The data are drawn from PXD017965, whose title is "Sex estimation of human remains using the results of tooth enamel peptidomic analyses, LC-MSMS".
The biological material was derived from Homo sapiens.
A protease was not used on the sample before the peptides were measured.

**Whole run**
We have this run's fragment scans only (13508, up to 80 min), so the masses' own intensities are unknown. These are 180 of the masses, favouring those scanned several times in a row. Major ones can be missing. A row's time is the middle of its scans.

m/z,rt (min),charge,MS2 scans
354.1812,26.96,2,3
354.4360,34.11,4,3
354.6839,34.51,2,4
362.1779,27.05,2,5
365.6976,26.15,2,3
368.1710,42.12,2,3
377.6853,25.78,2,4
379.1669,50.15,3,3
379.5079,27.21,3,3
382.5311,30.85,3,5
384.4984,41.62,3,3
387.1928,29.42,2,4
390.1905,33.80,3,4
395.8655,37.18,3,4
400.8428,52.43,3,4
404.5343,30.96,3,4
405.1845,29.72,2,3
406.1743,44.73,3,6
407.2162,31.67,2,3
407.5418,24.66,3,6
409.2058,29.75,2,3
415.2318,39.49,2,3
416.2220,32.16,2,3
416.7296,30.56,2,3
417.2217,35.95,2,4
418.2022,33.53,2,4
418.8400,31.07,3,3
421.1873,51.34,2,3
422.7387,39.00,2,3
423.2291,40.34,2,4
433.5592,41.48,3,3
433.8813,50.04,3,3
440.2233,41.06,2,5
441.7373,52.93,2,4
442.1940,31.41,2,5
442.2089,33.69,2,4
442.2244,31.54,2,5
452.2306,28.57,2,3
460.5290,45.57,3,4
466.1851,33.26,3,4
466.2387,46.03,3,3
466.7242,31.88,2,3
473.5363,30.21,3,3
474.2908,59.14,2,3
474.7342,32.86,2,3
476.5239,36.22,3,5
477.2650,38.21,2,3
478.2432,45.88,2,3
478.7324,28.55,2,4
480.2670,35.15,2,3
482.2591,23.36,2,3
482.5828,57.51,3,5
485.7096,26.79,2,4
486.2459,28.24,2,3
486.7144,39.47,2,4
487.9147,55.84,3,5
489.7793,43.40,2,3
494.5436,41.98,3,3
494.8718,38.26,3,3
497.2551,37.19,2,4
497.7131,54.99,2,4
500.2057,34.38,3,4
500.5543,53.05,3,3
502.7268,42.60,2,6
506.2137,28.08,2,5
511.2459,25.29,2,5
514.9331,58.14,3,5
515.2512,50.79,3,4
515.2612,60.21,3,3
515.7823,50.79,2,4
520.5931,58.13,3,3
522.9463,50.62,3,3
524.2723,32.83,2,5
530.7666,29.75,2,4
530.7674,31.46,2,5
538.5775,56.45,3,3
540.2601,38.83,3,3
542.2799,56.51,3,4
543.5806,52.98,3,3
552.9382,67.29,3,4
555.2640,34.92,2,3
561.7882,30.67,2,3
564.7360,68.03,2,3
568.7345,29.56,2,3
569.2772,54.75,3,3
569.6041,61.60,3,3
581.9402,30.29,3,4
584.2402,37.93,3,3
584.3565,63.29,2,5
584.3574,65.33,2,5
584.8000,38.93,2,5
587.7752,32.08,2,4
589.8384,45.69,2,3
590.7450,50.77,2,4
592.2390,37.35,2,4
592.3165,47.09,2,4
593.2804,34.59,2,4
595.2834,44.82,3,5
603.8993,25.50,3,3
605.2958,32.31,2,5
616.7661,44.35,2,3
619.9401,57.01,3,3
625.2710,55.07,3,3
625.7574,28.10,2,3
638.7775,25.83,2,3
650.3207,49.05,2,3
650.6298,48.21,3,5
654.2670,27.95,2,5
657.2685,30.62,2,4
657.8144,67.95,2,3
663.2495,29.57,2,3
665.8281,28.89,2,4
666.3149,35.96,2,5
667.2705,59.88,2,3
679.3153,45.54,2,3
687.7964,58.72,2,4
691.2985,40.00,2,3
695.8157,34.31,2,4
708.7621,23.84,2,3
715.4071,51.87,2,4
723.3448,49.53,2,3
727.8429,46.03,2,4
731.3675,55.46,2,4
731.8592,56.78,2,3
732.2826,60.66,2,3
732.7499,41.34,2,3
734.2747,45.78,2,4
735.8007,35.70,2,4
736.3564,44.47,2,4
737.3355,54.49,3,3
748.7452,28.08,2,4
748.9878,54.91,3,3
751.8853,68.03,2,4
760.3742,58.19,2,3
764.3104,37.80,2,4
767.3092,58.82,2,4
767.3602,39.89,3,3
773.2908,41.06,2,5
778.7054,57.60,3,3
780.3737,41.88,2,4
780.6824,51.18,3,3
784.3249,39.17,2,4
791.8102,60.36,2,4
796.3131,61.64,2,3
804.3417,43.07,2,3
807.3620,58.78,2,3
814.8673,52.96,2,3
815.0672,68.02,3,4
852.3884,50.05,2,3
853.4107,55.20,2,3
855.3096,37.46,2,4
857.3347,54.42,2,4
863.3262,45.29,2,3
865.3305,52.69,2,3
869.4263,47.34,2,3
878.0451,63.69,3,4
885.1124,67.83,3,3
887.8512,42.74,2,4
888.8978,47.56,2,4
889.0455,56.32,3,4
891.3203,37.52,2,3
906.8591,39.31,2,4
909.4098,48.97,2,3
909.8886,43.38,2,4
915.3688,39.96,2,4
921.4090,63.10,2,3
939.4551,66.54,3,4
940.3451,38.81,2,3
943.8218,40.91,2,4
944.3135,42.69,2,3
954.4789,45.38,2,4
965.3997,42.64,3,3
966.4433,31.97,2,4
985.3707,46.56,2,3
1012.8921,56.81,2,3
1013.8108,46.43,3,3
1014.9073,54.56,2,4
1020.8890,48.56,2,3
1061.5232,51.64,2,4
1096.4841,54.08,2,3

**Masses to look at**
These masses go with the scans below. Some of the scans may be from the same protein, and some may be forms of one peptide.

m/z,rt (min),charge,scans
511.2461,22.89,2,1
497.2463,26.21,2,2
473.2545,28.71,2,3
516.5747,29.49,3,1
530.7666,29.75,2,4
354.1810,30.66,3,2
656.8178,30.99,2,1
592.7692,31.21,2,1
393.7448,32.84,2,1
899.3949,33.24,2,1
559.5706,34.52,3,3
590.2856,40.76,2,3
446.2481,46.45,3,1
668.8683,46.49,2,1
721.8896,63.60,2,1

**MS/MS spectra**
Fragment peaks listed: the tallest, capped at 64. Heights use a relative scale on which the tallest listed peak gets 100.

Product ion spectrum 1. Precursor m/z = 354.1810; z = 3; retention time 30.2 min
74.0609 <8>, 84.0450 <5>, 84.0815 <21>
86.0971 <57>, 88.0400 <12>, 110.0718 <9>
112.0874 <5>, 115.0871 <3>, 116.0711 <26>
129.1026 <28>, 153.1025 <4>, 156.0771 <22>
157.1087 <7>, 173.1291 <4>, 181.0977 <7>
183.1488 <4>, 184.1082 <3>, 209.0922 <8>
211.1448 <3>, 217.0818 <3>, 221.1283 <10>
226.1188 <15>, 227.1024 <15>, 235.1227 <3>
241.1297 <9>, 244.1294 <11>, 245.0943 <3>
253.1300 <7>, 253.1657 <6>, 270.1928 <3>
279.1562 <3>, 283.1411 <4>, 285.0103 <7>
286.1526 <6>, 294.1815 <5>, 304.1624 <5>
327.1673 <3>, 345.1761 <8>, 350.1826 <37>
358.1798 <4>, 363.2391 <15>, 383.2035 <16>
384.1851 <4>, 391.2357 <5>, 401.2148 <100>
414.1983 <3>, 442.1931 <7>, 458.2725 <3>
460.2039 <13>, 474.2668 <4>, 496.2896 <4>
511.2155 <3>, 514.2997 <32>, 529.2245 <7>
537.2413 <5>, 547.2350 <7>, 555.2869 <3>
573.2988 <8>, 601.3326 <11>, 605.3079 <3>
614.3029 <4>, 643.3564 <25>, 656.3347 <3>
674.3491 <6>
Candidate sequences:
1. DKTDSLREP | 99%
From: Odontogenic ameloblast-associated protein (ODAM, A1E959)
Labelled peaks:
74.06  T immonium
84.05  E-H2O immonium
84.08  K-NH3 immonium
86.10  L/I immonium
88.04  a1
112.09  R-NH3 immonium
116.07  y1
217.08  int(TD)
226.12  b2-H2O
227.10  b2-NH3
244.13  b2
270.19  int(LR)
286.15  int(RE)
327.17  b3-H2O
345.18  b3
383.20  y3-H2O
384.19  y3-NH3
401.21  y3
442.19  b4-H2O
460.20  b4
496.29  y4-H2O
514.30  y4
529.22  b5-H2O
547.24  b5
601.33  y5

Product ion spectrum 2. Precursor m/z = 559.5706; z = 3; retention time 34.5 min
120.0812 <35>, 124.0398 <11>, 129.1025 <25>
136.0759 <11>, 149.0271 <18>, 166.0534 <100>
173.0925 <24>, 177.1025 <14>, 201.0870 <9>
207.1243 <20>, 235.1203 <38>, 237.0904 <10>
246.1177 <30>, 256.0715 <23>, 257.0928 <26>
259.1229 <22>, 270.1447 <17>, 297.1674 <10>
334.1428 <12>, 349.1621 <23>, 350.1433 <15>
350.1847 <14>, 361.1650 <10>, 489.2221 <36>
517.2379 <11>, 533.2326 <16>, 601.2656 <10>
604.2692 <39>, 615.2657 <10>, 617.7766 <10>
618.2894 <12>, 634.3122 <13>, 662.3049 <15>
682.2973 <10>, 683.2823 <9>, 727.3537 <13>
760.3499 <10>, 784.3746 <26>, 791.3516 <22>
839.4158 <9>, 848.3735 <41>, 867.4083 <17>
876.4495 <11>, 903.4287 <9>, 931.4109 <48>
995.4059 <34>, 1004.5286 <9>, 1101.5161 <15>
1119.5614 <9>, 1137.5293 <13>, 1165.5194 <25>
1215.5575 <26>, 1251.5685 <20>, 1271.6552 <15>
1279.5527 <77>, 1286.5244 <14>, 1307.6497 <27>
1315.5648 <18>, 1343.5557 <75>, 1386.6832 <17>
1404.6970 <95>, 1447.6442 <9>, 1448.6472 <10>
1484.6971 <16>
Candidate sequences: none found

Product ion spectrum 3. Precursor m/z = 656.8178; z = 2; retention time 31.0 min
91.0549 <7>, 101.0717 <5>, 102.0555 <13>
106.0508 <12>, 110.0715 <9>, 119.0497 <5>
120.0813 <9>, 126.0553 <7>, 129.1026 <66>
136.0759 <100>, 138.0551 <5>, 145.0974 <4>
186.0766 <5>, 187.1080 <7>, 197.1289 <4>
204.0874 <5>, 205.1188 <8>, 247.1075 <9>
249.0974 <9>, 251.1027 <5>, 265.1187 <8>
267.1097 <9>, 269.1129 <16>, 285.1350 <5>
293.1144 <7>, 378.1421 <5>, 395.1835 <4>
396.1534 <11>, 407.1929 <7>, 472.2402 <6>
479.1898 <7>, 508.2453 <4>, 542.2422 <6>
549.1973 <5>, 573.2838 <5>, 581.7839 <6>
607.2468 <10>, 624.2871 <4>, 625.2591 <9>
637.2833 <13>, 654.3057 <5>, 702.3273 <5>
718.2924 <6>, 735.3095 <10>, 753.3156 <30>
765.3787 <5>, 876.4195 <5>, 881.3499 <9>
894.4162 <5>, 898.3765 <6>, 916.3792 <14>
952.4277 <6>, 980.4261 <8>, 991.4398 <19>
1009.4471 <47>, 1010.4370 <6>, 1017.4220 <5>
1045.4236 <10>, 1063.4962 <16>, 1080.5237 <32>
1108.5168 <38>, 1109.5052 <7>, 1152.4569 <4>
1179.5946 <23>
Candidate sequences:
1. KYDTEKEDVVS | 99%
From: Matrix metalloproteinase-20 (MMP20, O60882)
Labelled peaks:
102.06  E immonium
106.05  y1
136.08  Y immonium
187.11  y2-H2O
205.12  y2
407.19  b3
472.24  int(KEDV)
508.25  b4
637.28  b5
765.38  b6
894.42  b7
991.44  b8-H2O
1009.45  b8
1080.52  a9
1108.52  b9

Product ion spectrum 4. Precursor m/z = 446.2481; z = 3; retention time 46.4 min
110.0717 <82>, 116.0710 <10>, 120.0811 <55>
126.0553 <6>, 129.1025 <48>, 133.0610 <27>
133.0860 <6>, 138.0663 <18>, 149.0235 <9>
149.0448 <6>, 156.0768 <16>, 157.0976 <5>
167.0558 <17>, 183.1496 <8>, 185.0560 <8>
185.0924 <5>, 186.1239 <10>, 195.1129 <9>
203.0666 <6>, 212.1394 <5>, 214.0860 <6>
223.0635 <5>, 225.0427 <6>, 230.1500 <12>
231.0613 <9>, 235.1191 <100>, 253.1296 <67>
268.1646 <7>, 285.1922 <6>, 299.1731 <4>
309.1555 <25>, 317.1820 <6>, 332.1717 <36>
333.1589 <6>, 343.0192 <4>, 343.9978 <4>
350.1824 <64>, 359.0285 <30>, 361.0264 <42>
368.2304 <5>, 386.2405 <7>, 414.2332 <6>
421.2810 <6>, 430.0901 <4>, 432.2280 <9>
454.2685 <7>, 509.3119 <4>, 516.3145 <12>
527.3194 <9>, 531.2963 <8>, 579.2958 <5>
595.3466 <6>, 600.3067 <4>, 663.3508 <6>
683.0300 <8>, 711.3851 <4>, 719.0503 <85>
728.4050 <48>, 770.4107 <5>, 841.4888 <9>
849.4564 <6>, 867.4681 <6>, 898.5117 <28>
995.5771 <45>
Candidate sequences:
1. TKSPLFM[Oxidation]GKVVN | 99%
From: Alpha-1-antitrypsin (SERPINA1, P01009)
Labelled peaks:
120.08  F immonium
133.06  y1
212.14  b2-H2O
230.15  b2
299.17  b3-H2O
317.18  b3
386.24  a4
414.23  b4
509.31  b5-H2O
516.31  y5
527.32  b5
663.35  y6

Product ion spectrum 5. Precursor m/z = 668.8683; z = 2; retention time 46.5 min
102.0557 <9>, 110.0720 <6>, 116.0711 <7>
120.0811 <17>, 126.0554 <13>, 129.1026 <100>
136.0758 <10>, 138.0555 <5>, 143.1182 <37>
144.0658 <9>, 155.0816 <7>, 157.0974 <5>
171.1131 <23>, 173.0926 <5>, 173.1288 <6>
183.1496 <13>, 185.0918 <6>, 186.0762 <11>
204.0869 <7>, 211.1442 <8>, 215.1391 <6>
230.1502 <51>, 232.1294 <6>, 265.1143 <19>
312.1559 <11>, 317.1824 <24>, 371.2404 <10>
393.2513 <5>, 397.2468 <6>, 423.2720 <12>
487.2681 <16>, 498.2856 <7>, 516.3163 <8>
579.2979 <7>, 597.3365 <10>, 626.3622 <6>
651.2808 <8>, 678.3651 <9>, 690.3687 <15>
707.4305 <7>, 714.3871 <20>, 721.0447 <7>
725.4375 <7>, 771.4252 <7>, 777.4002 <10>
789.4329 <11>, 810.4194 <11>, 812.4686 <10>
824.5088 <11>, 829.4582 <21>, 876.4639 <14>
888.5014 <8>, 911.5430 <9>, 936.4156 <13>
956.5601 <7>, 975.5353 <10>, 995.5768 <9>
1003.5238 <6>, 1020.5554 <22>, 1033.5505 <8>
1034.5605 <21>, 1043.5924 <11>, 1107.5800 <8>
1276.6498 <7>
The same neutral mass as scan 4, at another charge and at about the same time. The peaks in common include that scan's b2, b3 and y5.
Candidate sequences:
1. TKSPLFM[Oxidation]GKVVN | 90%
From: Alpha-1-antitrypsin (SERPINA1, P01009)
Labelled peaks:
120.08  F immonium
230.15  b2
232.13  y2
317.18  b3
516.32  y5
810.42  y7
956.56  y9-CH4SO
1003.52  y9-NH3
1020.56  y9
1043.59  y10-CH4SO
1107.58  y10

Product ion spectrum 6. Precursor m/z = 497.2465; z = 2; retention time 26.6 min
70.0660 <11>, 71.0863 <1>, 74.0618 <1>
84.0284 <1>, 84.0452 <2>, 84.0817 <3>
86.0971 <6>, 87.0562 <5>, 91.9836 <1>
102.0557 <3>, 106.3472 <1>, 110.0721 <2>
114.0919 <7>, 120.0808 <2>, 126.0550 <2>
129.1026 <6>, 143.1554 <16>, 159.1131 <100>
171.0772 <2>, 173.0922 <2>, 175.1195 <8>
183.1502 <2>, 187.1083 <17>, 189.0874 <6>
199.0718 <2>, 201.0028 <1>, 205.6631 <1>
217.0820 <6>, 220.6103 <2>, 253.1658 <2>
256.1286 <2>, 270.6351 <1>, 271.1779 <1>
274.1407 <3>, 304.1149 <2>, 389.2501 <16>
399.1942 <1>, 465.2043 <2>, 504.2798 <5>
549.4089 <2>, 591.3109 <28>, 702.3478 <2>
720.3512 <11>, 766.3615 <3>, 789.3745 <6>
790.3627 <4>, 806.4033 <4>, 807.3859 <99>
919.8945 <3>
Candidate sequences:
1. SVSESDTIR | 99%
From: Kallikrein-4 (KLK4, Q9Y5K2)
Labelled peaks:
84.05  E-H2O immonium
86.10  L/I immonium
102.06  E immonium
159.11  a2
175.12  y1
187.11  b2
189.09  int(SE-CO)
199.07  int(SE-H2O)
217.08  int(SE)
256.13  b3-H2O
271.18  y2-NH3
274.14  b3
304.11  int(SES)
389.25  y3
504.28  y4
591.31  y5
702.35  y6-H2O
720.35  y6
789.37  y7-H2O
790.36  y7-NH3
807.39  y7

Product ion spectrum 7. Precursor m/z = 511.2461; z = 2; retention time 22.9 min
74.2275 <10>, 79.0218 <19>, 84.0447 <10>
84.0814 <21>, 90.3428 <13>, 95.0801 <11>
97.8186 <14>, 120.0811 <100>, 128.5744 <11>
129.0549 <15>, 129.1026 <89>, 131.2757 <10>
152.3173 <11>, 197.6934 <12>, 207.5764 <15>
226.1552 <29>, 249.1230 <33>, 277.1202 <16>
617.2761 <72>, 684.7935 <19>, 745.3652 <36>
Candidate sequences: no reliable match

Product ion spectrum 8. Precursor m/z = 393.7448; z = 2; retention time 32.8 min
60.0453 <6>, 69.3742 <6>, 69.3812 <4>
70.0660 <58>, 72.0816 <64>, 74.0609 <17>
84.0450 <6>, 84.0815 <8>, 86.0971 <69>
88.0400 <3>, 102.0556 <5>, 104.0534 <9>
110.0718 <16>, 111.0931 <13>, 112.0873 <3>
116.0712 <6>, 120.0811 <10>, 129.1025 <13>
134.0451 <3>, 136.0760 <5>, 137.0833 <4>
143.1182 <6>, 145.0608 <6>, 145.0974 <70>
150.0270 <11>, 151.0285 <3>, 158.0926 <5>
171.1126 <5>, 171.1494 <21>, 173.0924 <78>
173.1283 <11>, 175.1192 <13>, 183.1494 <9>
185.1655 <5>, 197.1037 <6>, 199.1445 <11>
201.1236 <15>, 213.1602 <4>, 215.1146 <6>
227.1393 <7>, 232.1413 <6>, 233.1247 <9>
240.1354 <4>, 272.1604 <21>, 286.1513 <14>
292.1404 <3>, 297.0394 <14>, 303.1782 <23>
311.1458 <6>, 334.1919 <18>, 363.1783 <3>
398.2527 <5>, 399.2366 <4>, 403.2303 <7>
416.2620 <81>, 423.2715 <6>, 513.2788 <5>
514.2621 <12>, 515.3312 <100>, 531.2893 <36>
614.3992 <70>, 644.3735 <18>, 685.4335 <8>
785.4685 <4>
Candidate sequences:
1. TAVVIAGR | 99%
From: Antithrombin-III (SERPINC1, P01008)
Labelled peaks:
72.08  V immonium
74.06  a1
86.10  L/I immonium
112.09  R-NH3 immonium
143.12  int(AV-CO)
145.10  a2
158.09  y1-NH3
171.11  int(AV)
171.15  int(VV-CO)
173.09  b2
175.12  y1
185.17  int(VI-CO)
199.14  int(VV)
213.16  int(VI)
215.11  y2-NH3
232.14  y2
272.16  b3
286.15  y3-NH3
303.18  y3
398.25  y4-H2O
399.24  y4-NH3
416.26  y4
515.33  y5
614.40  y6
685.43  y7

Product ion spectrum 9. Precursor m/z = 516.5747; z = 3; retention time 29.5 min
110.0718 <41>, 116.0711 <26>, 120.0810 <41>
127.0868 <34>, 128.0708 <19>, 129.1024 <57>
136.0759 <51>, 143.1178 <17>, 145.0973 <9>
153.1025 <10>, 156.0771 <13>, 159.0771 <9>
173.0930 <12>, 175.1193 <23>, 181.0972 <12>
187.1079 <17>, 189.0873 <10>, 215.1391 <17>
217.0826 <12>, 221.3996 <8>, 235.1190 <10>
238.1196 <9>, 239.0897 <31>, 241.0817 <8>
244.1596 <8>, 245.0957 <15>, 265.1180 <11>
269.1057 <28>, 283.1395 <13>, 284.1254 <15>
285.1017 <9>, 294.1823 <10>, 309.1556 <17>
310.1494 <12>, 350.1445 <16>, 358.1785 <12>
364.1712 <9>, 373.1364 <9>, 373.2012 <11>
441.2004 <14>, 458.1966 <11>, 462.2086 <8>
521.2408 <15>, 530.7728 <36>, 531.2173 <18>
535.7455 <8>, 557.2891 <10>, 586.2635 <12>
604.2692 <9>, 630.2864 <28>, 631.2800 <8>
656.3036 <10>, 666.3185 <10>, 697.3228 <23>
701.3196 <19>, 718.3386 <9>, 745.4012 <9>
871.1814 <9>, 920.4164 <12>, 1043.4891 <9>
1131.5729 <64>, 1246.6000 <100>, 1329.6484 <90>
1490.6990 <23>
Candidate sequences:
1. GPM[Oxidation]DASVEEEGVRR | 98%
From: Cystatin-C (CST3, P01034)
Labelled peaks:
127.09  a2
175.12  y1
238.12  b3-CH4SO
244.16  y4++
373.20  y6++
530.77  y9++
557.29  y10-H2O++
697.32  y12++
745.40  y6
1131.57  y10
1246.60  y11
1329.65  y12-CH4SO
1490.70  y13

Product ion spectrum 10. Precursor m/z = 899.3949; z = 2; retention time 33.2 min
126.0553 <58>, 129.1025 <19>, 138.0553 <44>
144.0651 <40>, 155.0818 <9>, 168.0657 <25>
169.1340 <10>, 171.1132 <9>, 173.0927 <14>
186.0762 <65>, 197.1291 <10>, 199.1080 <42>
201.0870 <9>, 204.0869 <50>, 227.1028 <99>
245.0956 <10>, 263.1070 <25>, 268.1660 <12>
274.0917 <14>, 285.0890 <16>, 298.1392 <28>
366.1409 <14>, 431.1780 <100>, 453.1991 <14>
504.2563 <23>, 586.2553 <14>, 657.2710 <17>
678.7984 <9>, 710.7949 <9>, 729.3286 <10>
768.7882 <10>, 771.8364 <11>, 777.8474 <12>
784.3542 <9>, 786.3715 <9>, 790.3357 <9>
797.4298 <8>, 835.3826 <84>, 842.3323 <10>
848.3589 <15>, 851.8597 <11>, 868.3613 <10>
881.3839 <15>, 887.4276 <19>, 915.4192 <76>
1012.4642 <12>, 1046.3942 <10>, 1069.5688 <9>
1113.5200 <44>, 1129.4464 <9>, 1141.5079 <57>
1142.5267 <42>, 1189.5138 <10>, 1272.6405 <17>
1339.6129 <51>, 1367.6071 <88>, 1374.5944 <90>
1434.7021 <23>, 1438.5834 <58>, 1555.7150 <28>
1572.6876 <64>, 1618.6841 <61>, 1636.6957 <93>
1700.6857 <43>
Candidate sequences:
1. DRVAGESAEPEPEPEAD | 90%
From: Transforming growth factor beta-1 proprotein (TGFB1, P01137)
Labelled peaks:
431.18  y4
657.27  y6
786.37  b8
915.42  b9
1012.46  b10
1113.52  a11
1141.51  b11
1339.61  a13
1367.61  b13

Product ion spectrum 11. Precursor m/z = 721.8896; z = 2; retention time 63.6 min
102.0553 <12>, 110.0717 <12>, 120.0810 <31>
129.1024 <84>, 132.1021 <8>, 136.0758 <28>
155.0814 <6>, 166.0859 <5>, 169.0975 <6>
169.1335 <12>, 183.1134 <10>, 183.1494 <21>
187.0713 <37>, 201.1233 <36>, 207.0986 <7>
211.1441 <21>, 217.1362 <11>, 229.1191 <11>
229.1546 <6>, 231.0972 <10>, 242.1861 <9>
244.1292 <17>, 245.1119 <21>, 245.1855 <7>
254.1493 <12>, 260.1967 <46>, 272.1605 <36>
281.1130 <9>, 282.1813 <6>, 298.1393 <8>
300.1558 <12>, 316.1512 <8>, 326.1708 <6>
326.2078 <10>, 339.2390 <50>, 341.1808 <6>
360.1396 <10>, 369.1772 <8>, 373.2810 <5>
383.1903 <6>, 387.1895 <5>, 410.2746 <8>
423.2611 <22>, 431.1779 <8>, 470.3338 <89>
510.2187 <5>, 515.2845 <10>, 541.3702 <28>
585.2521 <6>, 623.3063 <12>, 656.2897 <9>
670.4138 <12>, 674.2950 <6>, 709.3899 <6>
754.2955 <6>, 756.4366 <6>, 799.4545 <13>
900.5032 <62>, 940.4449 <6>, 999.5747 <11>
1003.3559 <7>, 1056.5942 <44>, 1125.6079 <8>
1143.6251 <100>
Candidate sequences:
1. ADLSGVTEEAPLKL | 99%
From: Alpha-1-antitrypsin (SERPINA1, P01009)
Labelled peaks:
102.06  E immonium
132.10  y1
169.10  int(AP)
183.11  int(LS-H2O)
183.15  int(PL-CO)
187.07  b2
201.12  int(LS)
211.14  int(PL)
229.12  int(DL)
231.10  int(TE)
242.19  y2-H2O
244.13  int(SGV)
260.20  y2
272.16  a3
282.18  int(APL)
298.14  int(EAP)
300.16  b3
316.15  int(DLS)
339.24  int(PLK)
360.14  int(TEE)
369.18  b4-H2O
373.28  y3
387.19  b4
410.27  int(APLK)
431.18  int(TEEA)
470.33  y4
541.37  y5
670.41  y6
799.45  y7
900.50  y8
999.57  y9
1056.59  y10
1125.61  y11-H2O
1143.63  y11

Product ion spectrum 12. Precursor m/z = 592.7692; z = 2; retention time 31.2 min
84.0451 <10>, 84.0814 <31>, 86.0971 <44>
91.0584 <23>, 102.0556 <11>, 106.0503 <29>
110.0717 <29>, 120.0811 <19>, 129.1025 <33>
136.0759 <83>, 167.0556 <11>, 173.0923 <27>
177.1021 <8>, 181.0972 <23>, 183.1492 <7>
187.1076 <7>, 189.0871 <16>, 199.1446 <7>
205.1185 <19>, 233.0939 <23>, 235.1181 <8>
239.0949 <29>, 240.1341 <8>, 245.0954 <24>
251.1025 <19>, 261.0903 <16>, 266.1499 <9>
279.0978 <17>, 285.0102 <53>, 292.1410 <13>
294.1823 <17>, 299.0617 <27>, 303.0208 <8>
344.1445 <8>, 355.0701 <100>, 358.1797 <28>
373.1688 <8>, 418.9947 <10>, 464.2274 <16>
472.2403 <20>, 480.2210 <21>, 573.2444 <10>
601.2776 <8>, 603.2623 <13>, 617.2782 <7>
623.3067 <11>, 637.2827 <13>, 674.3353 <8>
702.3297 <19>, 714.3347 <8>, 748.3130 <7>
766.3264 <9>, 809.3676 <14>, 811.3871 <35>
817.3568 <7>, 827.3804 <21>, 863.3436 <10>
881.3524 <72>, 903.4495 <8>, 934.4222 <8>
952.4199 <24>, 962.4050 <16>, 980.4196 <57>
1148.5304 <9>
Against scan 3, this peptide measures about 128.10 Da lighter. The peaks in common include scan 3's y1 and y2. Moved by the same mass: that scan's b3 to 279.10 (b2 here), b6 to 637.28 (b5 here), b7 to 766.33 (b6 here), b8 to 881.35 (b7 here), b9 to 980.42 (b8 here).
Candidate sequences:
1. YDTEKEDVVS | 95%
From: Matrix metalloproteinase-20 (MMP20, O60882)
Labelled peaks:
84.05  E-H2O immonium
84.08  K-NH3 immonium
102.06  E immonium
106.05  y1
136.08  Y immonium
187.11  y2-H2O
205.12  y2
251.10  a2
261.09  b2-H2O
279.10  b2
344.14  int(EDV)
472.24  int(KEDV)
637.28  b5
748.31  b6-H2O
766.33  b6
863.34  b7-H2O
881.35  b7
962.41  b8-H2O
980.42  b8

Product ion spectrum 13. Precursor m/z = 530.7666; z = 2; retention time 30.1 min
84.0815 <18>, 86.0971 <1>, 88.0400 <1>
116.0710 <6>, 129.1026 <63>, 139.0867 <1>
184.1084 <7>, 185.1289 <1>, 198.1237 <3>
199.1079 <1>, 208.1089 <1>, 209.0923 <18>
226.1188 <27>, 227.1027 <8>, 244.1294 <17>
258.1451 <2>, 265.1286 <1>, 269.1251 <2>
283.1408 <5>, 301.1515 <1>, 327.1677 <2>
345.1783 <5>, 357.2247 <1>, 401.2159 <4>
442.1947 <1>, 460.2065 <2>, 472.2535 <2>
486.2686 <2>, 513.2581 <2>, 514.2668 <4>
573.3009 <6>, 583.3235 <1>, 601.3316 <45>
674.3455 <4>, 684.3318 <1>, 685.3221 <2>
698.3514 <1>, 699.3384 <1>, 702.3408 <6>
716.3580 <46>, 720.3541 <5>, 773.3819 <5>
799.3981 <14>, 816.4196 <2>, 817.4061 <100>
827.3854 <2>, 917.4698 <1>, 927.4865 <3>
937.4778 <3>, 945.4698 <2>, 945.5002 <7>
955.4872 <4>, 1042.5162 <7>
Same neutral mass as scan 1, at another charge and at about the same time. Recurring here: scan 1's b2, b3, b4, y1, y3 and y5.
Candidate sequences:
1. DKTDSLREP | 99%
From: Odontogenic ameloblast-associated protein (ODAM, A1E959)
Labelled peaks:
84.08  K-NH3 immonium
86.10  L/I immonium
88.04  a1
116.07  y1
226.12  b2-H2O
227.10  b2-NH3
244.13  b2
327.17  b3-H2O
345.18  b3
357.22  int(SLR)
401.22  y3
442.19  b4-H2O
460.21  b4
472.25  int(DSLR)
486.27  int(SLRE)
583.32  y5-H2O
601.33  y5
698.35  y6-H2O
699.34  y6-NH3
716.36  y6
799.40  b7-NH3
816.42  b7
817.41  y7
917.47  a8
927.49  y8-H2O
945.47  b8
945.50  y8

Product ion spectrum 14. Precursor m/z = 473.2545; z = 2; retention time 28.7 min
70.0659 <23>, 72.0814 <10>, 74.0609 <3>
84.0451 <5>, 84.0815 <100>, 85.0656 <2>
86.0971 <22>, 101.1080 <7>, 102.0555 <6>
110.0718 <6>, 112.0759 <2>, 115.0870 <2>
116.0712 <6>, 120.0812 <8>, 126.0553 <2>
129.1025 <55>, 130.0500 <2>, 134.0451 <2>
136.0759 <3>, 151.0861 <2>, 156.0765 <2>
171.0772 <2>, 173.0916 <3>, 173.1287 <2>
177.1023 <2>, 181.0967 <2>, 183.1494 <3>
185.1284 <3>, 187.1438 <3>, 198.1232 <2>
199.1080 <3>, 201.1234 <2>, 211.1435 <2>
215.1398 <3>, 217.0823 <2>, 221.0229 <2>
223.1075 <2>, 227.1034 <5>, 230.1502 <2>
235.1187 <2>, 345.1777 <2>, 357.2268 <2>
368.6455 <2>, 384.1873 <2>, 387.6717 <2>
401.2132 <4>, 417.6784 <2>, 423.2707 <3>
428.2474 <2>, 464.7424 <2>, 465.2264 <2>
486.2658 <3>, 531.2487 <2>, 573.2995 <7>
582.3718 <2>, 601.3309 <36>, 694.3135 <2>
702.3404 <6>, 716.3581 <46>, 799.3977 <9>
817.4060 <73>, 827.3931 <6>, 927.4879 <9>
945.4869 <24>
Compared with scan 13, this peptide measures about 115.02 Da lighter. The peaks in common include that scan's y1, y3, y5, y6 and y7. Shifted by that mass: that scan's b3 to 230.15 (b2 here), b4 to 345.18 (b3 here).
Candidate sequences:
1. KTDSLREP | 95%
From: Odontogenic ameloblast-associated protein (ODAM, A1E959)
Labelled peaks:
70.07  P immonium
74.06  T immonium
84.05  E-H2O immonium
84.08  K-NH3 immonium
86.10  L/I immonium
101.11  a1
102.06  E immonium
116.07  y1
173.13  int(SL-CO)
201.12  int(SL)
217.08  int(TD)
227.10  y2-H2O
230.15  b2
345.18  b3
357.23  int(SLR)
384.19  y3-NH3
401.21  y3
464.74  p-NH3++
486.27  int(SLRE)
601.33  y5
716.36  y6
799.40  y7-H2O
817.41  y7

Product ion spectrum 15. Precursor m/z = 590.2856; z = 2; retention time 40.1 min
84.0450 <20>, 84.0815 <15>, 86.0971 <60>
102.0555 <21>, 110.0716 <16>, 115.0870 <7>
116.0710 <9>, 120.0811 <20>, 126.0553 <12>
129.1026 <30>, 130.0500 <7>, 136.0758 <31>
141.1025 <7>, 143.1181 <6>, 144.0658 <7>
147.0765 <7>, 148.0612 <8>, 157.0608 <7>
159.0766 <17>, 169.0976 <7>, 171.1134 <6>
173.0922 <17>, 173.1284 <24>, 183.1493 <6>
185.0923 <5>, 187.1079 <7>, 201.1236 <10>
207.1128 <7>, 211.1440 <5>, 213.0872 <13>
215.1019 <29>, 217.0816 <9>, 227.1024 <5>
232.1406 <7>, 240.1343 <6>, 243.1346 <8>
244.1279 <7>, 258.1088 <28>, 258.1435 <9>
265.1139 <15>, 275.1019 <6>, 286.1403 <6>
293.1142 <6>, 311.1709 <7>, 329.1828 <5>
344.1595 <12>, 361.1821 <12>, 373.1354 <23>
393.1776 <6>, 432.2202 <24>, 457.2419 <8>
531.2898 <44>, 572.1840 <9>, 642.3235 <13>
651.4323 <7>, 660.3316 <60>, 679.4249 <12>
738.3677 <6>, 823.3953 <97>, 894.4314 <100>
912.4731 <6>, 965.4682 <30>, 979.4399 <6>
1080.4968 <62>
Candidate sequences:
1. VDAAYEVAERG | 99%
From: Matrix metalloproteinase-20 (MMP20, O60882)
Labelled peaks:
84.05  E-H2O immonium
102.06  E immonium
136.08  Y immonium
143.12  int(VA-CO)
171.11  int(VA)
187.11  a2
215.10  b2
232.14  y2
258.11  int(DAA)
258.14  a3
275.10  int(YE-H2O)
286.14  b3
293.11  int(YE)
344.16  y3-NH3
361.18  y3
432.22  y4
531.29  y5
642.32  y6-H2O
660.33  y6
823.40  y7
894.43  y8
965.47  y9
1080.50  y10

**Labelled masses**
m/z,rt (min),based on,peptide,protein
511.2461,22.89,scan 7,unknown,-
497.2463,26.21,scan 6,SVSESDTIR,KLK4
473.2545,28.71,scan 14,KTDSLREP,ODAM
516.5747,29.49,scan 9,GPM[Oxidation]DASVEEEGVRR,CST3
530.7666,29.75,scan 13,DKTDSLREP,ODAM
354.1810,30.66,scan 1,DKTDSLREP,ODAM
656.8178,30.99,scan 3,KYDTEKEDVVS,MMP20
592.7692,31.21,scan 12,YDTEKEDVVS,MMP20
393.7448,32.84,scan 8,TAVVIAGR,SERPINC1
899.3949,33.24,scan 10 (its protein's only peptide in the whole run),DRVAGESAEPEPEPEAD,TGFB1 (rests on one peptide)
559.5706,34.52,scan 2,unknown,-
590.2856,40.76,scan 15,VDAAYEVAERG,MMP20
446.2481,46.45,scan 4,TKSPLFM[Oxidation]GKVVN,SERPINA1
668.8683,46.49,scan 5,TKSPLFM[Oxidation]GKVVN,SERPINA1
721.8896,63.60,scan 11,ADLSGVTEEAPLKL,SERPINA1

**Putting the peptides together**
- Scans 1, 13 and 14: 2 peptides of Odontogenic ameloblast-associated protein (ODAM, A1E959). These scans cover residues 271-279 of its 279 residues.
- Scans 3, 12 and 15: 3 peptides of Matrix metalloproteinase-20 (MMP20, O60882). These scans cover residues 347-357 and 463-473 of its 483 residues.
- Scans 4, 5 and 11: 2 peptides of Alpha-1-antitrypsin (SERPINA1, P01009). These scans cover residues 340-353 and 403-414 of its 418 residues.